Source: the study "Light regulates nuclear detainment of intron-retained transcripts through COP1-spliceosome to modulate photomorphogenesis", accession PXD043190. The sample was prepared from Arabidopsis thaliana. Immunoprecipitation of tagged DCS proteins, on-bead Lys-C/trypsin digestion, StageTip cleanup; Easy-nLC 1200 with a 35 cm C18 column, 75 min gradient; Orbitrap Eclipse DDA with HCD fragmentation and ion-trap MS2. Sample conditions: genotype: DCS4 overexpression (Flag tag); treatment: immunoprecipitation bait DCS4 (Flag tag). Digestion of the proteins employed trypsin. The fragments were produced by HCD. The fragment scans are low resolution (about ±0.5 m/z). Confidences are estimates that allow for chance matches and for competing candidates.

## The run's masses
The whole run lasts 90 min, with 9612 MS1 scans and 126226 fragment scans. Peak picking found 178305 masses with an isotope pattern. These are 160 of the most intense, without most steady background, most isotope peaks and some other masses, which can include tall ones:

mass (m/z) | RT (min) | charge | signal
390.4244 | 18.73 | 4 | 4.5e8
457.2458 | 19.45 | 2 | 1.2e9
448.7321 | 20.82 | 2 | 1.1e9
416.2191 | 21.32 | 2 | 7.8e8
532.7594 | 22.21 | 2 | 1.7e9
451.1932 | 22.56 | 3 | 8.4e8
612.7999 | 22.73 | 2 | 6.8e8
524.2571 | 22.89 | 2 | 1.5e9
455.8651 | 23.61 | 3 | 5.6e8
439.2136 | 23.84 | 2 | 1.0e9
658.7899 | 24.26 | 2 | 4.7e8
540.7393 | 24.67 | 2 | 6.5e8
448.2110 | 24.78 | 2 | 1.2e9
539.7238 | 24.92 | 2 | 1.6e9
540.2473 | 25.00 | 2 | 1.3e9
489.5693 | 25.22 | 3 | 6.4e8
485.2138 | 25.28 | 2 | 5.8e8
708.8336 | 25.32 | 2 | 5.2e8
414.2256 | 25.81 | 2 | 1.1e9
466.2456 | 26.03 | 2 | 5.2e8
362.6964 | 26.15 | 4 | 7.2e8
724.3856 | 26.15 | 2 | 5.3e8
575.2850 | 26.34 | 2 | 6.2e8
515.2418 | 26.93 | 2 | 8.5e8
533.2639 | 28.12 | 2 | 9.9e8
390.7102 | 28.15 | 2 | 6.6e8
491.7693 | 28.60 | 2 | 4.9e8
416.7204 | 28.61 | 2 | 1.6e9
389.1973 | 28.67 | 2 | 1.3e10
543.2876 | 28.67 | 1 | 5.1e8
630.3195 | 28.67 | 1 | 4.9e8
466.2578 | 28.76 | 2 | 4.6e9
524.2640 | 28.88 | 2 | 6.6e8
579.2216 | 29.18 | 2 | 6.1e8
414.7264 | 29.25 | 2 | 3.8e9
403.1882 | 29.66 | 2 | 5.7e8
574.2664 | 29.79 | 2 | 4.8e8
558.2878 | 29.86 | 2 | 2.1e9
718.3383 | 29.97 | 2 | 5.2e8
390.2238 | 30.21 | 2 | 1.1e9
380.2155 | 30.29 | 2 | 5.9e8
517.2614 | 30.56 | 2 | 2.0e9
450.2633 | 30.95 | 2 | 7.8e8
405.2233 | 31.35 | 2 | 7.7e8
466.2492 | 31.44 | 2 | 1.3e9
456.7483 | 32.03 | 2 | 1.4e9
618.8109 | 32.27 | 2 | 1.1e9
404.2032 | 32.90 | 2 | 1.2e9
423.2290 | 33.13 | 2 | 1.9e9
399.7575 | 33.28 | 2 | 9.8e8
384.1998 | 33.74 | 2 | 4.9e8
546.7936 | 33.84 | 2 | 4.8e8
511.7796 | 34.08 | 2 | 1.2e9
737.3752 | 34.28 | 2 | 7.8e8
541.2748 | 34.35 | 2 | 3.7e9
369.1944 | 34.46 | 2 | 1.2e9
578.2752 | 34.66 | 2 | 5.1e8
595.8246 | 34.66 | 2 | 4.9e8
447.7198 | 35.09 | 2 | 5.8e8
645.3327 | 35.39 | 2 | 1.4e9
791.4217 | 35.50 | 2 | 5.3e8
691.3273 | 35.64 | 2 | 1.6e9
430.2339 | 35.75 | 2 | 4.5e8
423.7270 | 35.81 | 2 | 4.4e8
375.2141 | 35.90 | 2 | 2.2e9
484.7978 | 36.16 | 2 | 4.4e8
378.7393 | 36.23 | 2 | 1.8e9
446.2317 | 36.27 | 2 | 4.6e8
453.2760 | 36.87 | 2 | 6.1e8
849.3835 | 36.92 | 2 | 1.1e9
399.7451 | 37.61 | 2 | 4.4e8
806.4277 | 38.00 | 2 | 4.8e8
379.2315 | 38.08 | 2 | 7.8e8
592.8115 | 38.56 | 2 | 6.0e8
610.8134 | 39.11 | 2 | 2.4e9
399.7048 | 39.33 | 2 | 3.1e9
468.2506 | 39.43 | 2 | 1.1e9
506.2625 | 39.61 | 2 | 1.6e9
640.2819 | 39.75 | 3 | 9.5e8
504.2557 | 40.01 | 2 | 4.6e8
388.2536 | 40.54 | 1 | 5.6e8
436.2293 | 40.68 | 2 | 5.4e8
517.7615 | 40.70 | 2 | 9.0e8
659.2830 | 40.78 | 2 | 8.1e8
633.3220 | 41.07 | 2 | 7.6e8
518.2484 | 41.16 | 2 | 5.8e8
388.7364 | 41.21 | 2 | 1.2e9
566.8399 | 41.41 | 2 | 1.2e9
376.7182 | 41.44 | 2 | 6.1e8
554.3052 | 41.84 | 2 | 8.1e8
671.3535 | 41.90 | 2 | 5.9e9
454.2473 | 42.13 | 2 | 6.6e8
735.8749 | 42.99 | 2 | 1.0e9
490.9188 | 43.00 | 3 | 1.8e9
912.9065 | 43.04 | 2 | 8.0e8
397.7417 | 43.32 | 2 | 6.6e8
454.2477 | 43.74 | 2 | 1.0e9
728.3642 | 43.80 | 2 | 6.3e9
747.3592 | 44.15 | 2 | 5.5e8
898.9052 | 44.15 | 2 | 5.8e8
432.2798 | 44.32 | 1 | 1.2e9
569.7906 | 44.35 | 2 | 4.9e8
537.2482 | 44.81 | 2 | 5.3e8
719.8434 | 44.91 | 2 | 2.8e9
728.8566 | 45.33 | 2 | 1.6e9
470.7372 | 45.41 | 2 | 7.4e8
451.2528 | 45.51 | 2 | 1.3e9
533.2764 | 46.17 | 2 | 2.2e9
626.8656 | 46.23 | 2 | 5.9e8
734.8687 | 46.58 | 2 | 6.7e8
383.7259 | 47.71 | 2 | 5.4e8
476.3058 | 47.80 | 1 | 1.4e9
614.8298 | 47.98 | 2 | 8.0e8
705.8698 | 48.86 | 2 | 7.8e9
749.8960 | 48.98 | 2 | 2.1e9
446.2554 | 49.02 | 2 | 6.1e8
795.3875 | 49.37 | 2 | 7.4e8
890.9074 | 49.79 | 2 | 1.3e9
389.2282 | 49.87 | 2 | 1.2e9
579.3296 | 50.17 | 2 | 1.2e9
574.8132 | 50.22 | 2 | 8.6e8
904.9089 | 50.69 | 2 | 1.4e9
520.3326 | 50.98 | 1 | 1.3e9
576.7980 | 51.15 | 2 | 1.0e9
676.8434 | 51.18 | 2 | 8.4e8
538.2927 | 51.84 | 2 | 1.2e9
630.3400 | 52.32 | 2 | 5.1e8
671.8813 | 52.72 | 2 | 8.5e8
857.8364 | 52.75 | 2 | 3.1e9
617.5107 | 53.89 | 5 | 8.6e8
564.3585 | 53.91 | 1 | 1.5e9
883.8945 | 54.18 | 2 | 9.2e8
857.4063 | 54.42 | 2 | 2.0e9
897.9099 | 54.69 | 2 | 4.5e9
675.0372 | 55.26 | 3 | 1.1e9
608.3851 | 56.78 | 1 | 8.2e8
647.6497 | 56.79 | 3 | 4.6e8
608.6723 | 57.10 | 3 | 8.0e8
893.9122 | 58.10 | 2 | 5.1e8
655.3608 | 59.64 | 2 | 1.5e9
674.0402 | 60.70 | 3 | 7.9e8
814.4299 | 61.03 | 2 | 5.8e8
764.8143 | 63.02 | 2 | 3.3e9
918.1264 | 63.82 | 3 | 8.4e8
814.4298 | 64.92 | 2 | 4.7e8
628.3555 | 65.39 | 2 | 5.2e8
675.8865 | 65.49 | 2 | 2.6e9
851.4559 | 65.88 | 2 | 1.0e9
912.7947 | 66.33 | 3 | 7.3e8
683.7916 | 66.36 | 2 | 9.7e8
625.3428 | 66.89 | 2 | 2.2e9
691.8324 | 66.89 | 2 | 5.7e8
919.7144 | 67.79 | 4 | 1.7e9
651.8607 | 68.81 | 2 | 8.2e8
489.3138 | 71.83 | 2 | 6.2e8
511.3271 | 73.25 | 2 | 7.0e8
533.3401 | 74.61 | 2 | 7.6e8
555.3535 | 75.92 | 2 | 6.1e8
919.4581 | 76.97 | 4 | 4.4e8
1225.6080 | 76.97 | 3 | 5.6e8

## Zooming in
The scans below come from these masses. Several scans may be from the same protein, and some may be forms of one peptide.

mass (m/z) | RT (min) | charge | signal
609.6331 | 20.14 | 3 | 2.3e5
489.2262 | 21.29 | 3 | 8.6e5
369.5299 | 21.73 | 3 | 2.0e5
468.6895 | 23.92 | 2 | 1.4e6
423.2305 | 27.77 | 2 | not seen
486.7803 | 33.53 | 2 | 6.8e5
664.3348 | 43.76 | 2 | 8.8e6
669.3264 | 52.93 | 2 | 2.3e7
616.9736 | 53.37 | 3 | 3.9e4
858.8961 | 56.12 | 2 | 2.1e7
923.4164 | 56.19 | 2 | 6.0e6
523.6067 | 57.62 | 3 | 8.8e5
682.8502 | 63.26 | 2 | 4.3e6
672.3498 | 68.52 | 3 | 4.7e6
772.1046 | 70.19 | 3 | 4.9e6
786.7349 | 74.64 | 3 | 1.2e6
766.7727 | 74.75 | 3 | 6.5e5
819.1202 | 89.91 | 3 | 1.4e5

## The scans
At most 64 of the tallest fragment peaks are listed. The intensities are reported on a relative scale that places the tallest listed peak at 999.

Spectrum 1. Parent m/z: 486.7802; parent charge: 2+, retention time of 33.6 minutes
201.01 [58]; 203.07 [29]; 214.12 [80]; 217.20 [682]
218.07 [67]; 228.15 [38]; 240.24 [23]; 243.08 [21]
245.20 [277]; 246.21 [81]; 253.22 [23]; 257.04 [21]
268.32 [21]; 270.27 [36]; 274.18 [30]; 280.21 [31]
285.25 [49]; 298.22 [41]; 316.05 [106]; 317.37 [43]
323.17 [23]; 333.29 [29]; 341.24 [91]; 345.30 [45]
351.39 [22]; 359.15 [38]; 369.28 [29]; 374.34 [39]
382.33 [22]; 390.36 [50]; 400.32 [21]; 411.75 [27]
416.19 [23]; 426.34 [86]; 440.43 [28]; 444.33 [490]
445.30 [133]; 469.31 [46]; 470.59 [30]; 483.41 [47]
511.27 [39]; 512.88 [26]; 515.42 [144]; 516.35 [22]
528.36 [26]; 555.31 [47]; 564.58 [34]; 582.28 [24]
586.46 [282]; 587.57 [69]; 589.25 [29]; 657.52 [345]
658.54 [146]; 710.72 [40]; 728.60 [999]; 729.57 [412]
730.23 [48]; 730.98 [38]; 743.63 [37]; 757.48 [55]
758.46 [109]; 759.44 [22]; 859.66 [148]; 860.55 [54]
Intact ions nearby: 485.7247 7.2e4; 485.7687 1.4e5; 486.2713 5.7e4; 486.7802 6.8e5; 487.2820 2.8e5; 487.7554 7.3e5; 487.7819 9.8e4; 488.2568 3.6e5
Best candidate: LMAAAAPTVK
Assignment confidence: 99%
Alternatives: -
Explained peaks:
444.33,y4
515.42,y5 +A
586.46,y6 +A
657.52,y7 +A
728.60,y8 +A
859.66,y9 +M
245.20,b2 +LM
426.34,y4-H2O
298.22,b3-H2O
369.28,b4-H2O
511.27,b6-H2O
217.20,a2
445.30,y4 isotope
516.35,y5 isotope
587.57,y6 isotope
658.54,y7 isotope
729.57,y8 isotope
860.55,y9 isotope

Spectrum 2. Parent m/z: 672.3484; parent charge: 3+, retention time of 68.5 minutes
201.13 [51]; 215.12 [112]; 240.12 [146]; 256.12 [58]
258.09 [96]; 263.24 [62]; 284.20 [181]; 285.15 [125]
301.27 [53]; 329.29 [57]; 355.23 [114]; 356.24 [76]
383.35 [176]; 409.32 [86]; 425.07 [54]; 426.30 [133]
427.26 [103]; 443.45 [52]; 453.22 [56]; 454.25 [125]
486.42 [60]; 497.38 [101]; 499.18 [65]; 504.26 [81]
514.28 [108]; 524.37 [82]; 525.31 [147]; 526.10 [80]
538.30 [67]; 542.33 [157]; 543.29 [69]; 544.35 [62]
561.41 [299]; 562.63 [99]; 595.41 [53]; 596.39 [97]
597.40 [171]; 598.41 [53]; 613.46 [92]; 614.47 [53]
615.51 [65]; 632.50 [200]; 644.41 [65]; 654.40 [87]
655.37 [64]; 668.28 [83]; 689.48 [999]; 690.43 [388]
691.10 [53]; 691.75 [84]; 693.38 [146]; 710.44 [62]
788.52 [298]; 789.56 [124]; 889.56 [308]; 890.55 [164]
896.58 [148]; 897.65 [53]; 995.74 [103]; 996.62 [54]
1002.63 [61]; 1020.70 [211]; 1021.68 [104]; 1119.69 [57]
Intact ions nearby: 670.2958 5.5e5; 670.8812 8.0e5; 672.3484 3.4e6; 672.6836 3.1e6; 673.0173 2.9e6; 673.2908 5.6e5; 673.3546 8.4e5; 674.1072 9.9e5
Best candidate: ASVANVAPWVMTVGAGTLDR
Assignment confidence: 99%
Alternatives: -
Explained peaks:
504.26,y4
561.41,y5 +G
632.50,y6 +A
689.48,y7 +G
788.52,y8 +V
889.56,y9 +T
1020.70,y10 +M
1119.69,y11 +V
329.29,b4
443.45,b5 +N
542.33,b6 +V
613.46,b7 +A
710.44,b8 +P
896.58,b9 +W
995.74,b10 +V
486.42,y4-H2O
1002.63,y10-H2O
644.41,y12-H2O²⁺
426.30,b5-NH3
524.37,b6-H2O
595.41,b7-H2O
596.39,b7-NH3
301.27,a4
690.43,y7 isotope
789.56,y8 isotope
890.55,y9 isotope
897.65,b9 isotope
996.62,b10 isotope
1021.68,y10 isotope

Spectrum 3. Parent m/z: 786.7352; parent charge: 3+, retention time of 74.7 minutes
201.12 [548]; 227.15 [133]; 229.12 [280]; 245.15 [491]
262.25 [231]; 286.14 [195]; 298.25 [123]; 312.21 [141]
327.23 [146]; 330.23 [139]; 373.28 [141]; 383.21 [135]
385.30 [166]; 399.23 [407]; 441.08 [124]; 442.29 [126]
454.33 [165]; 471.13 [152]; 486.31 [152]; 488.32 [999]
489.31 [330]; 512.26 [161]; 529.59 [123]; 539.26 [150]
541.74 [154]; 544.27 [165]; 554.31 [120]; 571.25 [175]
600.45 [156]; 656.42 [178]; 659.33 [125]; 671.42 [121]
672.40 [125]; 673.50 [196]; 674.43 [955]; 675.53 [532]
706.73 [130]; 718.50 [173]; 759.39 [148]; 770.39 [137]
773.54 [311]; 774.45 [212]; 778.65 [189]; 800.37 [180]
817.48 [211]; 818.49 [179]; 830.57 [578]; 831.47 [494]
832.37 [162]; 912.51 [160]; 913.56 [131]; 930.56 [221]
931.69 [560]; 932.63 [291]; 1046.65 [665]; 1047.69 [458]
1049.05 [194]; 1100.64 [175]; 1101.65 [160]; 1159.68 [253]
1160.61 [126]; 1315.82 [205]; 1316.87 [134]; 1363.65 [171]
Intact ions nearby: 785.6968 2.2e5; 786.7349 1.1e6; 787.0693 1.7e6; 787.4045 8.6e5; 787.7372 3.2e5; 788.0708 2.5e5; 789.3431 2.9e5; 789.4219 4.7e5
Best candidate: DLGSSSNGVIIGVLDTGVWPESR
Assignment confidence: 99%
Alternatives: -
Explained peaks:
262.25,y2 +SR
488.32,y4 +PE
674.43,y5 +W
773.54,y6 +V
830.57,y7 +G
931.69,y8 +T
1046.65,y9 +D
1159.68,y10 +L
1315.82,y12 +GV
229.12,b2 +DL
286.14,b3 +G
373.28,b4 +S
718.50,b8
817.48,b9 +V
930.56,b10 +I
1100.64,b12 +IG
600.45,b13²⁺ +V
1049.05,b21²⁺
656.42,y5-H2O
442.29,b5-H2O
912.51,b10-H2O
201.12,a2
489.31,y4 isotope
675.53,y5 isotope
932.63,y8 isotope
1047.69,y9 isotope
1160.61,y10 isotope
1316.87,y12 isotope

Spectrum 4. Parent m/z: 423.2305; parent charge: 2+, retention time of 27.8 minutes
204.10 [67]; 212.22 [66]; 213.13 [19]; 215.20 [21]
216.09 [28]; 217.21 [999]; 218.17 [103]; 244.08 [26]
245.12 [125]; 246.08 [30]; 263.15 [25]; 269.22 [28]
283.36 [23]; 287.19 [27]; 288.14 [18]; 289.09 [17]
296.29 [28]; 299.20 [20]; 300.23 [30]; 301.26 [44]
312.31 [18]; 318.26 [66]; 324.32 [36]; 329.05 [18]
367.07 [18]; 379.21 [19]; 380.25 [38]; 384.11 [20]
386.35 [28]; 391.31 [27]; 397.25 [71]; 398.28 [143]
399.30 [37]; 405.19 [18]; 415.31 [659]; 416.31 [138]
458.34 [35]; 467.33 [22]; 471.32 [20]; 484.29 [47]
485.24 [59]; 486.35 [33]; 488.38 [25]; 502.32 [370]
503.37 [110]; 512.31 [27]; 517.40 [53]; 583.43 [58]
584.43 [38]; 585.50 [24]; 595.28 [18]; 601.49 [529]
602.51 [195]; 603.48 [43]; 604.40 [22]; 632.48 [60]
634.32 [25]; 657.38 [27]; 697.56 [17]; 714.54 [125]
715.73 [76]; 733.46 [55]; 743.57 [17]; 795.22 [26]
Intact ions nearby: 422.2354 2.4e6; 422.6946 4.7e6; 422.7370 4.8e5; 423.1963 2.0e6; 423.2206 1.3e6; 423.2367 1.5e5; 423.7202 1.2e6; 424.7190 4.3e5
Best candidate: MIVSPNGK
Assignment confidence: 99%
Alternatives: -
Explained peaks:
204.10,y2 +GK
318.26,y3 +N
415.31,y4 +P
502.32,y5 +S
601.49,y6 +V
714.54,y7 +I
245.12,b2 +MI
300.23,y3-H2O
398.28,y4-NH3
484.29,y5-H2O
583.43,y6-H2O
217.21,a2
399.30,y4-NH3 isotope
416.31,y4 isotope
503.37,y5 isotope
602.51,y6 isotope
715.73,y7 isotope

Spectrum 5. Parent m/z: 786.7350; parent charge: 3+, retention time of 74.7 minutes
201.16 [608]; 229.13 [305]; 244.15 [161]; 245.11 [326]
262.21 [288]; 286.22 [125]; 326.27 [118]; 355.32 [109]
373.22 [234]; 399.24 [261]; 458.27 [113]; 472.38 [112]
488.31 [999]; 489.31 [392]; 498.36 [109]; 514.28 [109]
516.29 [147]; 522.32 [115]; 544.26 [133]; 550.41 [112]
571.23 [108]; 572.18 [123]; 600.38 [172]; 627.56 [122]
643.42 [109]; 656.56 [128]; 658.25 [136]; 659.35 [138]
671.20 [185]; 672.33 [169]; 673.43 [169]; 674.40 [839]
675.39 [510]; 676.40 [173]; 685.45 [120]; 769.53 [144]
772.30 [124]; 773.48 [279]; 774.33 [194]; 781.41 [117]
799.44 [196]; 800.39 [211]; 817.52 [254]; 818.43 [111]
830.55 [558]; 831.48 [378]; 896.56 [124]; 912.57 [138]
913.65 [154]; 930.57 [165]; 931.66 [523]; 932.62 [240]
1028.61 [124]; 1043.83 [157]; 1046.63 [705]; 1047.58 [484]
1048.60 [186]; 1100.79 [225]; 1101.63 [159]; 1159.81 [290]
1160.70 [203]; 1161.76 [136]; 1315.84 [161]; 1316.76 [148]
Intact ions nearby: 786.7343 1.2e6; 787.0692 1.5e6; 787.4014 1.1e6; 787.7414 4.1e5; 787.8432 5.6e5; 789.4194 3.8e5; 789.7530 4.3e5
The same precursor as scan 3 and at about the same time. Recurring here: scan 3's y4, y5, y6, y7, y8, y9, y10 and y12.
Best candidate: DLGSSSNGVIIGVLDTGVWPESR
Assignment confidence: 99%
Alternatives: -
Explained peaks:
262.21,y2 +SR
488.31,y4 +PE
674.40,y5 +W
773.48,y6 +V
830.55,y7 +G
931.66,y8 +T
1046.63,y9 +D
1159.81,y10 +L
1315.84,y12 +GV
229.13,b2 +DL
286.22,b3 +G
817.52,b9
930.57,b10 +I
522.32,b11²⁺ +I
1100.79,b12 +G
600.38,b13²⁺ +V
355.32,b4-H2O
643.42,b7-H2O
799.44,b9-H2O
800.39,b9-NH3
912.57,b10-H2O
201.16,a2
373.22,b4 or y3-H2O
489.31,y4 isotope
818.43,b9 isotope
831.48,y7 isotope
932.62,y8 isotope
1047.58,y9 isotope
1101.63,b12 isotope
1160.70,y10 isotope
1316.76,y12 isotope

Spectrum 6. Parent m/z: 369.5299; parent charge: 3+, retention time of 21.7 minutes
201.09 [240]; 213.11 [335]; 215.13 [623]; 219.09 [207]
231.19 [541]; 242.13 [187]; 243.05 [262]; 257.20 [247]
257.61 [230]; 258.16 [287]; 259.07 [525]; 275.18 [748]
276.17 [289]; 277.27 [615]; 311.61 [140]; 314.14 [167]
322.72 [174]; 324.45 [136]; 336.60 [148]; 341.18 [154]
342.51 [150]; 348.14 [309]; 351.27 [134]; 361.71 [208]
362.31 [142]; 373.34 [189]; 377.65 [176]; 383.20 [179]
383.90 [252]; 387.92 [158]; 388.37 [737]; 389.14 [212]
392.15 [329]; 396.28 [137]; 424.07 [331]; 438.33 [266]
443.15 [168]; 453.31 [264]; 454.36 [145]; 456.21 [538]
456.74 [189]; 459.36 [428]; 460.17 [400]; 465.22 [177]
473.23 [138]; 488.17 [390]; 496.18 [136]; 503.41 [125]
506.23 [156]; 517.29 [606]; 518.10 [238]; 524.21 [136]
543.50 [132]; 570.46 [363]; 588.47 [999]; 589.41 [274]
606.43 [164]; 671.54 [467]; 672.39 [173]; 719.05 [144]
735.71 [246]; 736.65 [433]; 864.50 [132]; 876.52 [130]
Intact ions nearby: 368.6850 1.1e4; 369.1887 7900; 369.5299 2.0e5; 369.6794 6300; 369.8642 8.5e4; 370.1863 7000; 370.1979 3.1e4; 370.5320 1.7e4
Best candidate: TEMTSKPVTL
Assignment confidence: 80%
Alternatives: IEEM(ox)EAIKK (prob. 10%)
More than one peptide fits the precursor and some of the fragments.
Explained peaks, taking the likeliest candidate:
322.72,y6²⁺
373.34,y7²⁺ +T
876.52,y8 +M
503.41,y9²⁺ +E
231.19,b2 +TE
362.31,b3 +M
388.37,b7²⁺
488.17,b9²⁺ +VT
213.11,b2-H2O

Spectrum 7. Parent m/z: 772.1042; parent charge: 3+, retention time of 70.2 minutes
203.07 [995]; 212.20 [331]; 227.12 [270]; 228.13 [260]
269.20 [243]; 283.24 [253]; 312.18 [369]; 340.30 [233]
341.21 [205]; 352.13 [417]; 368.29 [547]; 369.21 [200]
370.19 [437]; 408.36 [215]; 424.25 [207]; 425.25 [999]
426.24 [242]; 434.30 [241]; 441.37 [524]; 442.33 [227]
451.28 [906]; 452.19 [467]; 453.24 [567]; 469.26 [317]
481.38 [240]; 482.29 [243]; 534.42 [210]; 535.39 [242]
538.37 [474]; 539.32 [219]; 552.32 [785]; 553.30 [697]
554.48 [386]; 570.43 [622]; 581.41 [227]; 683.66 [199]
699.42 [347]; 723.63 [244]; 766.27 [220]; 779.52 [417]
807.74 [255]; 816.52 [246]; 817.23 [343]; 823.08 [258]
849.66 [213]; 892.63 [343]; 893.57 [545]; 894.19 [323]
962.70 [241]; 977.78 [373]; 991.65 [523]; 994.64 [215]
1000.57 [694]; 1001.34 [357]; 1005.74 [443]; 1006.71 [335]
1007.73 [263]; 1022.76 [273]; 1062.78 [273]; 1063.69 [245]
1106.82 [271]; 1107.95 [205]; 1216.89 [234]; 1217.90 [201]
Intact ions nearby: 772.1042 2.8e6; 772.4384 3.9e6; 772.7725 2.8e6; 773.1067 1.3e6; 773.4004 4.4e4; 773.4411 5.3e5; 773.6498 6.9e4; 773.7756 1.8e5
Best candidate: GPNTVTPEILKPDVIGPGVNILA
Assignment confidence: 90%
Alternatives: -
Explained peaks:
203.07,y2 +LA
683.66,y7
269.20,b3 +GPN
370.19,b4 +T
469.26,b5 +V
570.43,b6 +T
1022.76,b10
816.52,b16²⁺
893.57,b18²⁺ +PG
451.28,b5-H2O
552.32,b6-H2O
807.74,b16-H2O²⁺
994.64,a10
766.27,parent-H2O³⁺

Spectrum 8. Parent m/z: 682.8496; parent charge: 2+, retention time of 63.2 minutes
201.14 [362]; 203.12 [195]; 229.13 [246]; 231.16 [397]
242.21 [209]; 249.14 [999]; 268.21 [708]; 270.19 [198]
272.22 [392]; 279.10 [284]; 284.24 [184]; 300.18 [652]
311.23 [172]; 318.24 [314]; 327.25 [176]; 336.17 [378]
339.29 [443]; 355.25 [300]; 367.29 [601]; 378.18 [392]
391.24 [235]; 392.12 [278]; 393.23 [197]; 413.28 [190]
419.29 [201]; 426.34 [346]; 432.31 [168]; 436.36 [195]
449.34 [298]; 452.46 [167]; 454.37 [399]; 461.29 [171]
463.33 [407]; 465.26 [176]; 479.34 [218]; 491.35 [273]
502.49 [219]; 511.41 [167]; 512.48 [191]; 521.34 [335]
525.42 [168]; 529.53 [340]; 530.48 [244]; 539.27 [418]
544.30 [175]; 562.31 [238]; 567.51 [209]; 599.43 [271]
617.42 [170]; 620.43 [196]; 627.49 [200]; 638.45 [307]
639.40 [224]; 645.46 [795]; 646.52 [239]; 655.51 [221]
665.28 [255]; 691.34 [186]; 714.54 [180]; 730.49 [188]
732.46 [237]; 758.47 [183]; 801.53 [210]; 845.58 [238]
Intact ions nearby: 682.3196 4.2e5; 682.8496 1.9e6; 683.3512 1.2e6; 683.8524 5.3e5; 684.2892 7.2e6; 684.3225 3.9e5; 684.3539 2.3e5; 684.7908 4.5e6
Best candidate: ALSPGLVYDISTE
Assignment confidence: 99%
Alternatives: -
Explained peaks:
249.14,y2 +TE
336.17,y3 +S
449.34,y4 +I
272.22,b3 +ALS
426.34,b5 +PG
539.27,b6 +L
638.45,b7 +V
801.53,b8 +Y
521.34,b6-H2O
620.43,b7-H2O

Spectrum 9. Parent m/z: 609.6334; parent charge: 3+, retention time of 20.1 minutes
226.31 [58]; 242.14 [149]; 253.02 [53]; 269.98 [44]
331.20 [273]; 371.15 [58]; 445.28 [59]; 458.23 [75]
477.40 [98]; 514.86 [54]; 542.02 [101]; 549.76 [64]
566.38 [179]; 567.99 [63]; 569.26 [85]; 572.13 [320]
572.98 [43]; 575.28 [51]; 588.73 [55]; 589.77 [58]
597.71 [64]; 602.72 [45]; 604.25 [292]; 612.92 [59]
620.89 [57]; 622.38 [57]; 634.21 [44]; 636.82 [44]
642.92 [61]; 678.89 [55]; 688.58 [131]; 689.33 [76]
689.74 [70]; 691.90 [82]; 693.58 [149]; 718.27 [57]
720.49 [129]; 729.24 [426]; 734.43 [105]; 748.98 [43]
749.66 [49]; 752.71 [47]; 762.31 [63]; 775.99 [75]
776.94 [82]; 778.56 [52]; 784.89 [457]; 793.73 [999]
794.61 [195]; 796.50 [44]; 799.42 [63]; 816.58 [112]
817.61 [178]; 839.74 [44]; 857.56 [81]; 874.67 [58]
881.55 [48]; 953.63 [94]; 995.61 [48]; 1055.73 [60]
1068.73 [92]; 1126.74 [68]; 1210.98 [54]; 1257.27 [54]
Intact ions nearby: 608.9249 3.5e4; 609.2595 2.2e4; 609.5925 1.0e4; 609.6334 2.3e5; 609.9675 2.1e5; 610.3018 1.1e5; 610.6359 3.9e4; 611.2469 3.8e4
Best candidate: LKEASETDHQSGVNPSK
Assignment confidence: 99%
Alternatives: -
Explained peaks:
331.20,y3 +PSK
445.28,y4 +N
688.58,y7 +SGV
816.58,y8 +Q
953.63,y9 +H
477.40,y9²⁺
1068.73,y10 +D
693.58,y13²⁺ +SET
729.24,y14²⁺ +A
793.73,y15²⁺ +E
857.56,y16²⁺ +K
572.13,y16³⁺
242.14,b2 +LK
874.67,b8
691.90,b13²⁺
748.98,b14²⁺ +N

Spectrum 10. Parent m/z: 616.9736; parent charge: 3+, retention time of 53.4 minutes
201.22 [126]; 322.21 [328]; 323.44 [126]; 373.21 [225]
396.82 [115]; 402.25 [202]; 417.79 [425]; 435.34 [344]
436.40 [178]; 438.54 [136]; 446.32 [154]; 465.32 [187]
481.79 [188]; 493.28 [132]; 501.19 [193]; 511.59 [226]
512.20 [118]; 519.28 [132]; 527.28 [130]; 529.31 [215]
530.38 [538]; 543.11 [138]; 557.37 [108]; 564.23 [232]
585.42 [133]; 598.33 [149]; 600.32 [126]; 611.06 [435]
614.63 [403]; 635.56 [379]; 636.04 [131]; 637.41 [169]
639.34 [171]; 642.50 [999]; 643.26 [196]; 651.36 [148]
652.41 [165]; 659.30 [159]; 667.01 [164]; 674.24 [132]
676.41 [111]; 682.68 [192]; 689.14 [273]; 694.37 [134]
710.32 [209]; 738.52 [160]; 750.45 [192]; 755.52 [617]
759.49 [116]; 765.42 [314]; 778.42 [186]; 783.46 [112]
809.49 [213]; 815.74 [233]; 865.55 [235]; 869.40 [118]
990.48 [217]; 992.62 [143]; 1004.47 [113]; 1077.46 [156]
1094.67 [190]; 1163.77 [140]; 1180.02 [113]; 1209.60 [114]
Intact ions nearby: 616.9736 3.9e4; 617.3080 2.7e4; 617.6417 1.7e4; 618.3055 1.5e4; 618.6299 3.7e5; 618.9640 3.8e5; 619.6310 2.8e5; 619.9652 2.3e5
Best candidate: RESVGILNDDDEALFR
Assignment confidence: 98%
Alternatives: -
Explained peaks:
322.21,y2 +FR
435.34,y3 +L
635.56,y5 +EA
750.45,y6 +D
865.55,y7 +D
1094.67,y9 +ND
373.21,b3 +RES
529.31,b5 +VG
642.50,b6 +I
755.52,b7 +L
738.52,b7-NH3
611.06,parent-H2O³⁺

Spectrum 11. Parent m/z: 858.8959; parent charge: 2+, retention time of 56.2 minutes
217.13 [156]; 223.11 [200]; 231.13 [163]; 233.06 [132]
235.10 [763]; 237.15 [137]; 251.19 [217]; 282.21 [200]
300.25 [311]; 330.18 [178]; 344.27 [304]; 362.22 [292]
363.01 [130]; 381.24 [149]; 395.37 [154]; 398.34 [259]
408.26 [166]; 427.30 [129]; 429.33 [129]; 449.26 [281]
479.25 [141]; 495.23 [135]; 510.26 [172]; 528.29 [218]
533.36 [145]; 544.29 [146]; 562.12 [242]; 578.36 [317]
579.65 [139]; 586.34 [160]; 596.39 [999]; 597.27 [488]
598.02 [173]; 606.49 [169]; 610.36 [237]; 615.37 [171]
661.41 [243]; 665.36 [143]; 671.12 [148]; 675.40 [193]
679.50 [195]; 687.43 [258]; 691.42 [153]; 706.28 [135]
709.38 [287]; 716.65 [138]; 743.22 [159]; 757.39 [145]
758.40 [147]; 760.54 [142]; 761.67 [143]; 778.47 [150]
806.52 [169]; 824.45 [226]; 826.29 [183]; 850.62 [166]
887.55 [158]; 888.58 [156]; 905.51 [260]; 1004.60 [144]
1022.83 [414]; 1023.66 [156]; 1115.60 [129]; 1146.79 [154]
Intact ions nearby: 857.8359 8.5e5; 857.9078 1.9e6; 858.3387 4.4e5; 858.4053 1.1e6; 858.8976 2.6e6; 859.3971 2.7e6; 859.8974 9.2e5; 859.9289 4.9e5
Best candidate: VVTIDSYEDVPTYSE
Assignment confidence: 99%
Alternatives: -
Explained peaks:
235.10,y2 +SE
398.34,y3 +Y
596.39,y5 +PT
300.25,b3 +VVT
528.29,b5 +ID
615.37,b6 +S
778.47,b7 +Y
1022.83,b9 +ED
217.13,y2-H2O
578.36,y5-H2O
282.21,b3-H2O
395.37,b4-H2O
510.26,b5-H2O
760.54,b7-H2O
1004.60,b9-H2O
597.27,y5 isotope
1023.66,b9 isotope

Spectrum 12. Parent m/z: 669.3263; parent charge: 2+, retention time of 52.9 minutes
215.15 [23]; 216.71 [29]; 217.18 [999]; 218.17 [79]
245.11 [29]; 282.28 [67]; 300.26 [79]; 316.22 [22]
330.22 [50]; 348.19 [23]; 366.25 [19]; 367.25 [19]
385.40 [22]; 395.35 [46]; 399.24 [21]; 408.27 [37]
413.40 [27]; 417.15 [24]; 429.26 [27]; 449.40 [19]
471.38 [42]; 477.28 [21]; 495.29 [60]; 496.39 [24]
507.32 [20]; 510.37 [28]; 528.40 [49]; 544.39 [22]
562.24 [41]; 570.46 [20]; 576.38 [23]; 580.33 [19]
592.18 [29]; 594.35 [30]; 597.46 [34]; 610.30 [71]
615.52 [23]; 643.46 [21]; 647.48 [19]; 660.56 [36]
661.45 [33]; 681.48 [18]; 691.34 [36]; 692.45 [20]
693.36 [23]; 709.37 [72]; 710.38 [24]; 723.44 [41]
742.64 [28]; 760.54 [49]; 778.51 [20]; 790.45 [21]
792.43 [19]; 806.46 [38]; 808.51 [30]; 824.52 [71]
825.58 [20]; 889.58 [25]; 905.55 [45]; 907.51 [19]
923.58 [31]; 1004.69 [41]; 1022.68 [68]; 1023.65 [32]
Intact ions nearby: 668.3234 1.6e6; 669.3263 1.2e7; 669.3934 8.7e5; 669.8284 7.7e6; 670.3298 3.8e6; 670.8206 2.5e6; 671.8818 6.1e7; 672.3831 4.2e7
Compared with scan 11, the neutral mass is about 379.14 Da lighter. Shared peaks include scan 11's b3, b5, b6, b7 and b9. Shifted by that mass: that scan's y5 to 217.18 (y2 here).
Best candidate: VVTIDSYEDVPT
Assignment confidence: 99%
Alternatives: -
Explained peaks:
217.18,y2 +PT
316.22,y3 +V
723.44,y6 +YED
300.26,b3 +VVT
413.40,b4 +I
528.40,b5 +D
615.52,b6 +S
778.51,b7 +Y
1022.68,b9 +ED
792.43,y7-H2O
282.28,b3-H2O
395.35,b4-H2O
510.37,b5-H2O
597.46,b6-H2O
760.54,b7-H2O
889.58,b8-H2O
385.40,a4
1023.65,b9 isotope

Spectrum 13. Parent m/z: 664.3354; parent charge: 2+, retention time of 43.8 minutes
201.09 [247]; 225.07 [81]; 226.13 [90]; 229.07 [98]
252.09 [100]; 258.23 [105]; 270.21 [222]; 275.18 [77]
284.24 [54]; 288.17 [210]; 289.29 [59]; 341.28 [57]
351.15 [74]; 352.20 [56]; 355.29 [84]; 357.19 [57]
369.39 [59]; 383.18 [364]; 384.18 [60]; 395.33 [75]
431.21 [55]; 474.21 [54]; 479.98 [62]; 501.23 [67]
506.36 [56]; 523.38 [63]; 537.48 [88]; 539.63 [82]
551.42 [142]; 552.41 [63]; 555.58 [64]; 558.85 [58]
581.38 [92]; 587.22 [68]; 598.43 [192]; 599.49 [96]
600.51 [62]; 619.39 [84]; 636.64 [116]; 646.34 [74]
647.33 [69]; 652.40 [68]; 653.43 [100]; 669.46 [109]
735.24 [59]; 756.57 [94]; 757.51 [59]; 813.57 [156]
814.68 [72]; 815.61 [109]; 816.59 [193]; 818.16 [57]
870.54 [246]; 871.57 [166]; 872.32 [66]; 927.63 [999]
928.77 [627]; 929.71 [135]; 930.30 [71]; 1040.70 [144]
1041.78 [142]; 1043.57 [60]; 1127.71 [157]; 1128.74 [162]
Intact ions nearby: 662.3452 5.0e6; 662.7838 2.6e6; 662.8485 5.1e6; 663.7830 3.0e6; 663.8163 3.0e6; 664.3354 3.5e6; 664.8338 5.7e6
Best candidate: SLSLGGGSAPYYR
Assignment confidence: 99%
Alternatives: -
Explained peaks:
501.23,y3 +YYR
598.43,y4 +P
669.46,y5 +A
756.57,y6 +S
813.57,y7 +G
870.54,y8 +G
927.63,y9 +G
1040.70,y10 +L
1127.71,y11 +S
201.09,b2 +SL
288.17,b3 +S
581.38,y4-NH3
652.40,y5-NH3
270.21,b3-H2O
383.18,b4-H2O
384.18,b4-H2O isotope
599.49,y4 isotope
757.51,y6 isotope
814.68,y7 isotope
871.57,y8 isotope
928.77,y9 isotope

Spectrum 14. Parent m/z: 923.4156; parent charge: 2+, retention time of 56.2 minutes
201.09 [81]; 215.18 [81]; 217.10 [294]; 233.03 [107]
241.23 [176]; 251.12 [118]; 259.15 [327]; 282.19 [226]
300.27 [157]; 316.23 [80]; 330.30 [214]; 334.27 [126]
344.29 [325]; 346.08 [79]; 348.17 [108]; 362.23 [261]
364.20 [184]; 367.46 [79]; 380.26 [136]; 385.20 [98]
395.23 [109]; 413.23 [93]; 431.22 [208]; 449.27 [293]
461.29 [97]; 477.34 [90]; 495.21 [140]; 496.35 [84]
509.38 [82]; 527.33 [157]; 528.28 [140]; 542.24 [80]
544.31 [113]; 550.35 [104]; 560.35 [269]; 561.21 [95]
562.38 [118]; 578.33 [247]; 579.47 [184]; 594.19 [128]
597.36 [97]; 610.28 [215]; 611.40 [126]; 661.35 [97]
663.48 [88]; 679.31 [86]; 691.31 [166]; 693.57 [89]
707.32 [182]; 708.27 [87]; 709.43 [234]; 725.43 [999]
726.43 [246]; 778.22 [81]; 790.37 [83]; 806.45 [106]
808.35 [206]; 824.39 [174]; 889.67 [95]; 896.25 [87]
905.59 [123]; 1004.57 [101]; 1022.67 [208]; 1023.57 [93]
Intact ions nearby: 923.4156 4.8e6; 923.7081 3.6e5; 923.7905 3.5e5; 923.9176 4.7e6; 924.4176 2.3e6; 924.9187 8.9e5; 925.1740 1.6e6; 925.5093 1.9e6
Compared with scan 11, this peptide measures about 129.04 Da heavier. Shared peaks include scan 11's b3 and b9. Moved by the same mass: that scan's y2 to 364.20 (y3 here), y3 to 527.33 (y4 here), y5 to 725.43 (y6 here).
Best candidate: VVTIDSYEDVPTYSEE
Assignment confidence: 99%
Alternatives: -
Explained peaks:
364.20,y3 +SEE
527.33,y4 +Y
725.43,y6 +PT
824.39,y7 +V
300.27,b3 +VVT
413.23,b4 +I
1022.67,b9
259.15,y2-H2O
346.08,y3-H2O
610.28,y5-H2O
707.32,y6-H2O
806.45,y7-H2O
282.19,b3-H2O
395.23,b4-H2O
597.36,b6-H2O
1004.57,b9-H2O
708.27,y6-H2O isotope
726.43,y6 isotope
1023.57,b9 isotope

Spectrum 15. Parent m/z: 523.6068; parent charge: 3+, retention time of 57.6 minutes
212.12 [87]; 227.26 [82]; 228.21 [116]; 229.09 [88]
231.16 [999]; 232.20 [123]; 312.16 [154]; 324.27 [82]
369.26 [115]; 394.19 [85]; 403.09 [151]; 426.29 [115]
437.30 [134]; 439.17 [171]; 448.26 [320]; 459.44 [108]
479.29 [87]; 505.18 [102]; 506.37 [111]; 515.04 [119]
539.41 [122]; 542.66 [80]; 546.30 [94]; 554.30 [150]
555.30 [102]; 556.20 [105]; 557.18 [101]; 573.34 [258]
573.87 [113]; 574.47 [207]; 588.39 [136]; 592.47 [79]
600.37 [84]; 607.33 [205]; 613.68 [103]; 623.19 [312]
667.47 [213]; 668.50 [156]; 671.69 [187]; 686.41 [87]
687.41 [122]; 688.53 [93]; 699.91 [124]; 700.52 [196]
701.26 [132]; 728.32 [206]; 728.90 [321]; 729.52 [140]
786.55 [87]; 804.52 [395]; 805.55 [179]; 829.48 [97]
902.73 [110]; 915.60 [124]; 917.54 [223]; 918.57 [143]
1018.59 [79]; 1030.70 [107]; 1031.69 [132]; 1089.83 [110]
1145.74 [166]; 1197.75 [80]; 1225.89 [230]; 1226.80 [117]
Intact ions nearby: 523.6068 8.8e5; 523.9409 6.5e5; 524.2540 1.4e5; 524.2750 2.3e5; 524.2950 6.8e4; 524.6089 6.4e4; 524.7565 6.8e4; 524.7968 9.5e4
Best candidate: LGGPVDILHLDAHPD
Assignment confidence: 99%
Alternatives: -
Explained peaks:
231.16,y2 +PD
439.17,y4 +AH
554.30,y5 +D
667.47,y6 +L
804.52,y7 +H
403.09,y7²⁺
917.54,y8 +L
459.44,y8²⁺
1030.70,y9 +I
1145.74,y10 +D
573.34,y10²⁺
623.19,y11²⁺ +V
671.69,y12²⁺ +P
448.26,y12³⁺
699.91,y13²⁺ +G
728.32,y14²⁺ +G
228.21,b3 +LGG
539.41,b6 +PVD
902.73,b9 +ILH
592.47,b12-H2O²⁺
805.55,y7 isotope
918.57,y8 isotope

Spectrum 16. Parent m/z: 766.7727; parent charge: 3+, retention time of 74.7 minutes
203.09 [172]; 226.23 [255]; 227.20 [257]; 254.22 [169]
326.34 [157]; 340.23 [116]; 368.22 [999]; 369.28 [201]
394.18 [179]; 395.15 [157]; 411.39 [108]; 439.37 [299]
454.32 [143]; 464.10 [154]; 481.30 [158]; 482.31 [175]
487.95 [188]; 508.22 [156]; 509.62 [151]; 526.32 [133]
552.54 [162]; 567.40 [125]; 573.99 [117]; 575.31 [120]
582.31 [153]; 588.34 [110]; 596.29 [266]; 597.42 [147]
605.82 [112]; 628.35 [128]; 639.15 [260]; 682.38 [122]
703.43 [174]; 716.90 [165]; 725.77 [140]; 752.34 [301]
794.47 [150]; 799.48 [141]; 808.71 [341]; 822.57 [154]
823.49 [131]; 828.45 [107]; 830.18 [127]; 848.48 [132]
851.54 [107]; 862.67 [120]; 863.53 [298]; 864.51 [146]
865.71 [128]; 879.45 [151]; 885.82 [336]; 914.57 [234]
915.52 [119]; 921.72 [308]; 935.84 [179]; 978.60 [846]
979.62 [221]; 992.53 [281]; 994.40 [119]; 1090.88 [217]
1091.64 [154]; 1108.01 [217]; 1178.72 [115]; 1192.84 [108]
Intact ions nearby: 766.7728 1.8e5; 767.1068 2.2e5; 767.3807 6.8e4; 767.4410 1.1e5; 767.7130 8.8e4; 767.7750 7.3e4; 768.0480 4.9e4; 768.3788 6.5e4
Best candidate: unassigned

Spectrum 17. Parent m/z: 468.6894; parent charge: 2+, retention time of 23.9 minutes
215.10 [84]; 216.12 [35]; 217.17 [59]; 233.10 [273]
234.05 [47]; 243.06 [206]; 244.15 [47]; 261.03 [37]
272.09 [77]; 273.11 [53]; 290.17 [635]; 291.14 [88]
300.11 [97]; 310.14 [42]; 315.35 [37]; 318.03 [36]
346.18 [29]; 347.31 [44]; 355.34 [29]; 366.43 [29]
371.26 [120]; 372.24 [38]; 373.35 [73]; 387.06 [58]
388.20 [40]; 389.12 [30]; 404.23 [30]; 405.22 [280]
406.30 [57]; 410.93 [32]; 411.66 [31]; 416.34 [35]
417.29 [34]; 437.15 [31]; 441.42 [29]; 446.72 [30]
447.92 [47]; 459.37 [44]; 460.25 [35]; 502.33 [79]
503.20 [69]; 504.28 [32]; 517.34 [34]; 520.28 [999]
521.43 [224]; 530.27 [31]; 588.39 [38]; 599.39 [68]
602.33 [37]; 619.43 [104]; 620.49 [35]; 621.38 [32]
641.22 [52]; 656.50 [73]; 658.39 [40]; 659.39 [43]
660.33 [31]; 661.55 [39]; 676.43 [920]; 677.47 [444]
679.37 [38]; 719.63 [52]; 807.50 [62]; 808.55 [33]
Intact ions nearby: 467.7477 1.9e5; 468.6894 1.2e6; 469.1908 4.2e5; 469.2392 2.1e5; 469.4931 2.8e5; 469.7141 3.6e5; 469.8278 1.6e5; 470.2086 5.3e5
Best candidate: EMGVDDDR
Assignment confidence: 99%
Alternatives: -
Explained peaks:
405.22,y3 +DDR
520.28,y4 +D
619.43,y5 +V
676.43,y6 +G
807.50,y7 +M
502.33,y4-H2O
658.39,y6-H2O
659.39,y6-NH3
243.06,b2-H2O
300.11,b3-H2O
233.10,a2
290.17,y2 or a3
406.30,y3 isotope
521.43,y4 isotope
620.49,y5 isotope
677.47,y6 isotope
808.55,y7 isotope

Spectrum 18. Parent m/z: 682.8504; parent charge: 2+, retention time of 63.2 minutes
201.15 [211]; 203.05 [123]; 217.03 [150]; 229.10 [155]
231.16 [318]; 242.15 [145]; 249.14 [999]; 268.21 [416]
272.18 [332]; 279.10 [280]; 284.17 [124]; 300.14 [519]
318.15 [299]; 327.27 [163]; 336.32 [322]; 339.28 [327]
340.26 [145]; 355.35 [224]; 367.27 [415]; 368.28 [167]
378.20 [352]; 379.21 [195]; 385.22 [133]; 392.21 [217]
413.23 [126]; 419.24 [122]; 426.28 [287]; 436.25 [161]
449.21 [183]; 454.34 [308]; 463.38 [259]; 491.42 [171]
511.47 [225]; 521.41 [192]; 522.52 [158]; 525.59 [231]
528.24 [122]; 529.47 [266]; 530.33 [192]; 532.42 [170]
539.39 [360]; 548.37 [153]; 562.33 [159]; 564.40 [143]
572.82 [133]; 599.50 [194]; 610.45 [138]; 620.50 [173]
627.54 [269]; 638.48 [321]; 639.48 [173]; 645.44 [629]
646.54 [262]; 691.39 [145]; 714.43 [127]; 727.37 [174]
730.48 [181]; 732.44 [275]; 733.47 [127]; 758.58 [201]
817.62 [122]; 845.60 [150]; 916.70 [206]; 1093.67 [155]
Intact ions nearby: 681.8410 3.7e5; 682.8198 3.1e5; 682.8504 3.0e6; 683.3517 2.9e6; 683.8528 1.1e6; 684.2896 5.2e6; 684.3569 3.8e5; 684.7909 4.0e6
Same precursor as scan 8 and at about the same time. The peaks in common include scan 8's b3, b5, b6, b7, y2, y3 and y4.
Best candidate: ALSPGLVYDISTE
Assignment confidence: 99%
Alternatives: -
Explained peaks:
249.14,y2 +TE
336.32,y3 +S
449.21,y4 +I
564.40,y5 +D
727.37,y6 +Y
1093.67,y10
272.18,b3 +ALS
426.28,b5 +PG
539.39,b6 +L
638.48,b7 +V
231.16,y2-H2O
318.15,y3-H2O
521.41,b6-H2O
620.50,b7-H2O
610.45,a7
639.48,b7 isotope

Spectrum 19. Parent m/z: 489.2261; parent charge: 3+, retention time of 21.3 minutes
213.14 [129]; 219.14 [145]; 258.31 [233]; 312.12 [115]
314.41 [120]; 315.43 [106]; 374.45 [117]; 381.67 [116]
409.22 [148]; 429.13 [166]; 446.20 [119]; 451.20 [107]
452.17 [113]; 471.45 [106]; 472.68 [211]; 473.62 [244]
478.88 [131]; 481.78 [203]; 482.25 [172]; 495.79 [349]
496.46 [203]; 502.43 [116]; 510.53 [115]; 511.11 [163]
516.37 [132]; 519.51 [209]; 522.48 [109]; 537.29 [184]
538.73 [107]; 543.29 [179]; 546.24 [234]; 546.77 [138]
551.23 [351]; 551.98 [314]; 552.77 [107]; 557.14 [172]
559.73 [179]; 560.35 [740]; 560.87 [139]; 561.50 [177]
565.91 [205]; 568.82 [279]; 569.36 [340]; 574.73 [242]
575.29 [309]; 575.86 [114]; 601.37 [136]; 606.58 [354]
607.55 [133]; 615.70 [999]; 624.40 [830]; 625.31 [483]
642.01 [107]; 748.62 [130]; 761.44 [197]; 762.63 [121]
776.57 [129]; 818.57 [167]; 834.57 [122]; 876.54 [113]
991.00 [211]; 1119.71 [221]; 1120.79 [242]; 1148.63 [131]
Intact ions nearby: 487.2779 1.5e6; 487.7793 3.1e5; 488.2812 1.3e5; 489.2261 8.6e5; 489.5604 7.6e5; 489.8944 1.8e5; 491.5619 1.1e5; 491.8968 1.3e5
Best candidate: SMQVSVSLMESGNP
Assignment confidence: 30%
Alternatives: -
Explained peaks:
1119.71,y11
219.14,b2 +SM
446.20,b4 +QV
482.25,b9²⁺
546.77,b10²⁺ +E
429.13,b4-NH3

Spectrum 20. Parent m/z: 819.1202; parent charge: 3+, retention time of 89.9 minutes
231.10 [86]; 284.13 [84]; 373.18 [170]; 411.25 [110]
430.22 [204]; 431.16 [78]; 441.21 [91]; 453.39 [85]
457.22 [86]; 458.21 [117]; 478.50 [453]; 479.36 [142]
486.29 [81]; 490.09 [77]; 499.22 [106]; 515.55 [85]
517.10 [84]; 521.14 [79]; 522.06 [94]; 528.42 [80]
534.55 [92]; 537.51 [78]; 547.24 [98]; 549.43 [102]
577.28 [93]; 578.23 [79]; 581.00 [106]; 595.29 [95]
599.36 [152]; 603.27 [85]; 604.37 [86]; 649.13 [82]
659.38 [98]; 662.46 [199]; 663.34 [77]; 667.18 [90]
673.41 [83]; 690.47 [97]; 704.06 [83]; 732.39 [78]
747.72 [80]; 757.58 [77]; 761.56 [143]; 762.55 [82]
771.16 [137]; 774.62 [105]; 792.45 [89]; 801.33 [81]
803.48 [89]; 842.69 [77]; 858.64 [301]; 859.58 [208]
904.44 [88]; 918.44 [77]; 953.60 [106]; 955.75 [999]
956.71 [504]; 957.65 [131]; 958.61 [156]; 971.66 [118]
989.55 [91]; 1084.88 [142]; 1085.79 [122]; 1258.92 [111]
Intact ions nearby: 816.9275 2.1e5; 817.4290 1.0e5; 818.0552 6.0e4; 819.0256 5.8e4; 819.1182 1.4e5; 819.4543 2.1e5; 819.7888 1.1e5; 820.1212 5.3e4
Best candidate: PGFAILGDSITEGLEPPALGILFK
Assignment confidence: 99%
Alternatives: -
Explained peaks:
577.28,y5
690.47,y6 +L
761.56,y7 +A
955.75,y9 +PP
478.50,y9²⁺
1084.88,y10 +E
373.18,b4
486.29,b5 +I
599.36,b6 +L
971.66,b10
1258.92,b13 +TEG
953.60,b10-H2O
858.64,y8 or b9
762.55,y7 isotope
956.71,y9 isotope
1085.79,y10 isotope

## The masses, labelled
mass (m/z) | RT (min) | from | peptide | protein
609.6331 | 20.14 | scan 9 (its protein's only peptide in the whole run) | LKEASETDHQSGVNPSK | SYP22 (rests on one peptide)
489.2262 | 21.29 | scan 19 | SMQVSVSLMESGNP (only a guess) | NUP107, if the peptide is right
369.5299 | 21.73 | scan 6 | TEMTSKPVTL (uncertain) | TPR5 (A0A178WG02), if the peptide is right
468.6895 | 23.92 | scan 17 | EMGVDDDR | ARGAH2
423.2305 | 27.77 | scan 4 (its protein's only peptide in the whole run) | MIVSPNGK | VCL1 (rests on one peptide)
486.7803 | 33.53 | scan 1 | LMAAAAPTVK | ALDH5F1
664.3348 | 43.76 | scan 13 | SLSLGGGSAPYYR | SBT1.8
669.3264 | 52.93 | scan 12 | VVTIDSYEDVPT | RD21A
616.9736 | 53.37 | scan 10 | RESVGILNDDDEALFR | NUP107
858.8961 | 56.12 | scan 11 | VVTIDSYEDVPTYSE | RD21A
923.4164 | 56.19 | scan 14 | VVTIDSYEDVPTYSEE | RD21A
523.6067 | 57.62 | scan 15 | LGGPVDILHLDAHPD | ARGAH2 (or a close relative)
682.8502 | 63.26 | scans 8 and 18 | ALSPGLVYDISTE | SBT1.8
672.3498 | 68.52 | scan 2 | ASVANVAPWVMTVGAGTLDR | SBT1.8
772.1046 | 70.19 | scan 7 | GPNTVTPEILKPDVIGPGVNILA | SBT1.8
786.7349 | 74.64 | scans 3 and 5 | DLGSSSNGVIIGVLDTGVWPESR | SBT1.8
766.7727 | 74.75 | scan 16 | unknown | -
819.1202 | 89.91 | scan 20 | PGFAILGDSITEGLEPPALGILFK | Calcium-dependent lipid-binding family protein (A0A1P8AMQ1)

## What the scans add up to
- Scans 2, 3, 5, 7, 8, 13 and 18: 5 peptides of Subtilisin-like protease SBT1.8 (SBT1.8, Q9ZUF6). These scans cover residues 120-142, 275-287, 316-335, 487-509 and 603-615 of its 754 residues.
- Scans 11, 12 and 14: 3 peptides of Cysteine proteinase RD21A (RD21A, P43297). These scans cover residues 242-257 of its 462 residues.
- Scans 15 and 17: 2 peptides of Arginase 2, chloroplastic/mitochondrial (ARGAH2, Q9ZPF5). These scans cover residues 129-136 and 177-191 of its 344 residues. 1 of the peptides could also come from a close relative.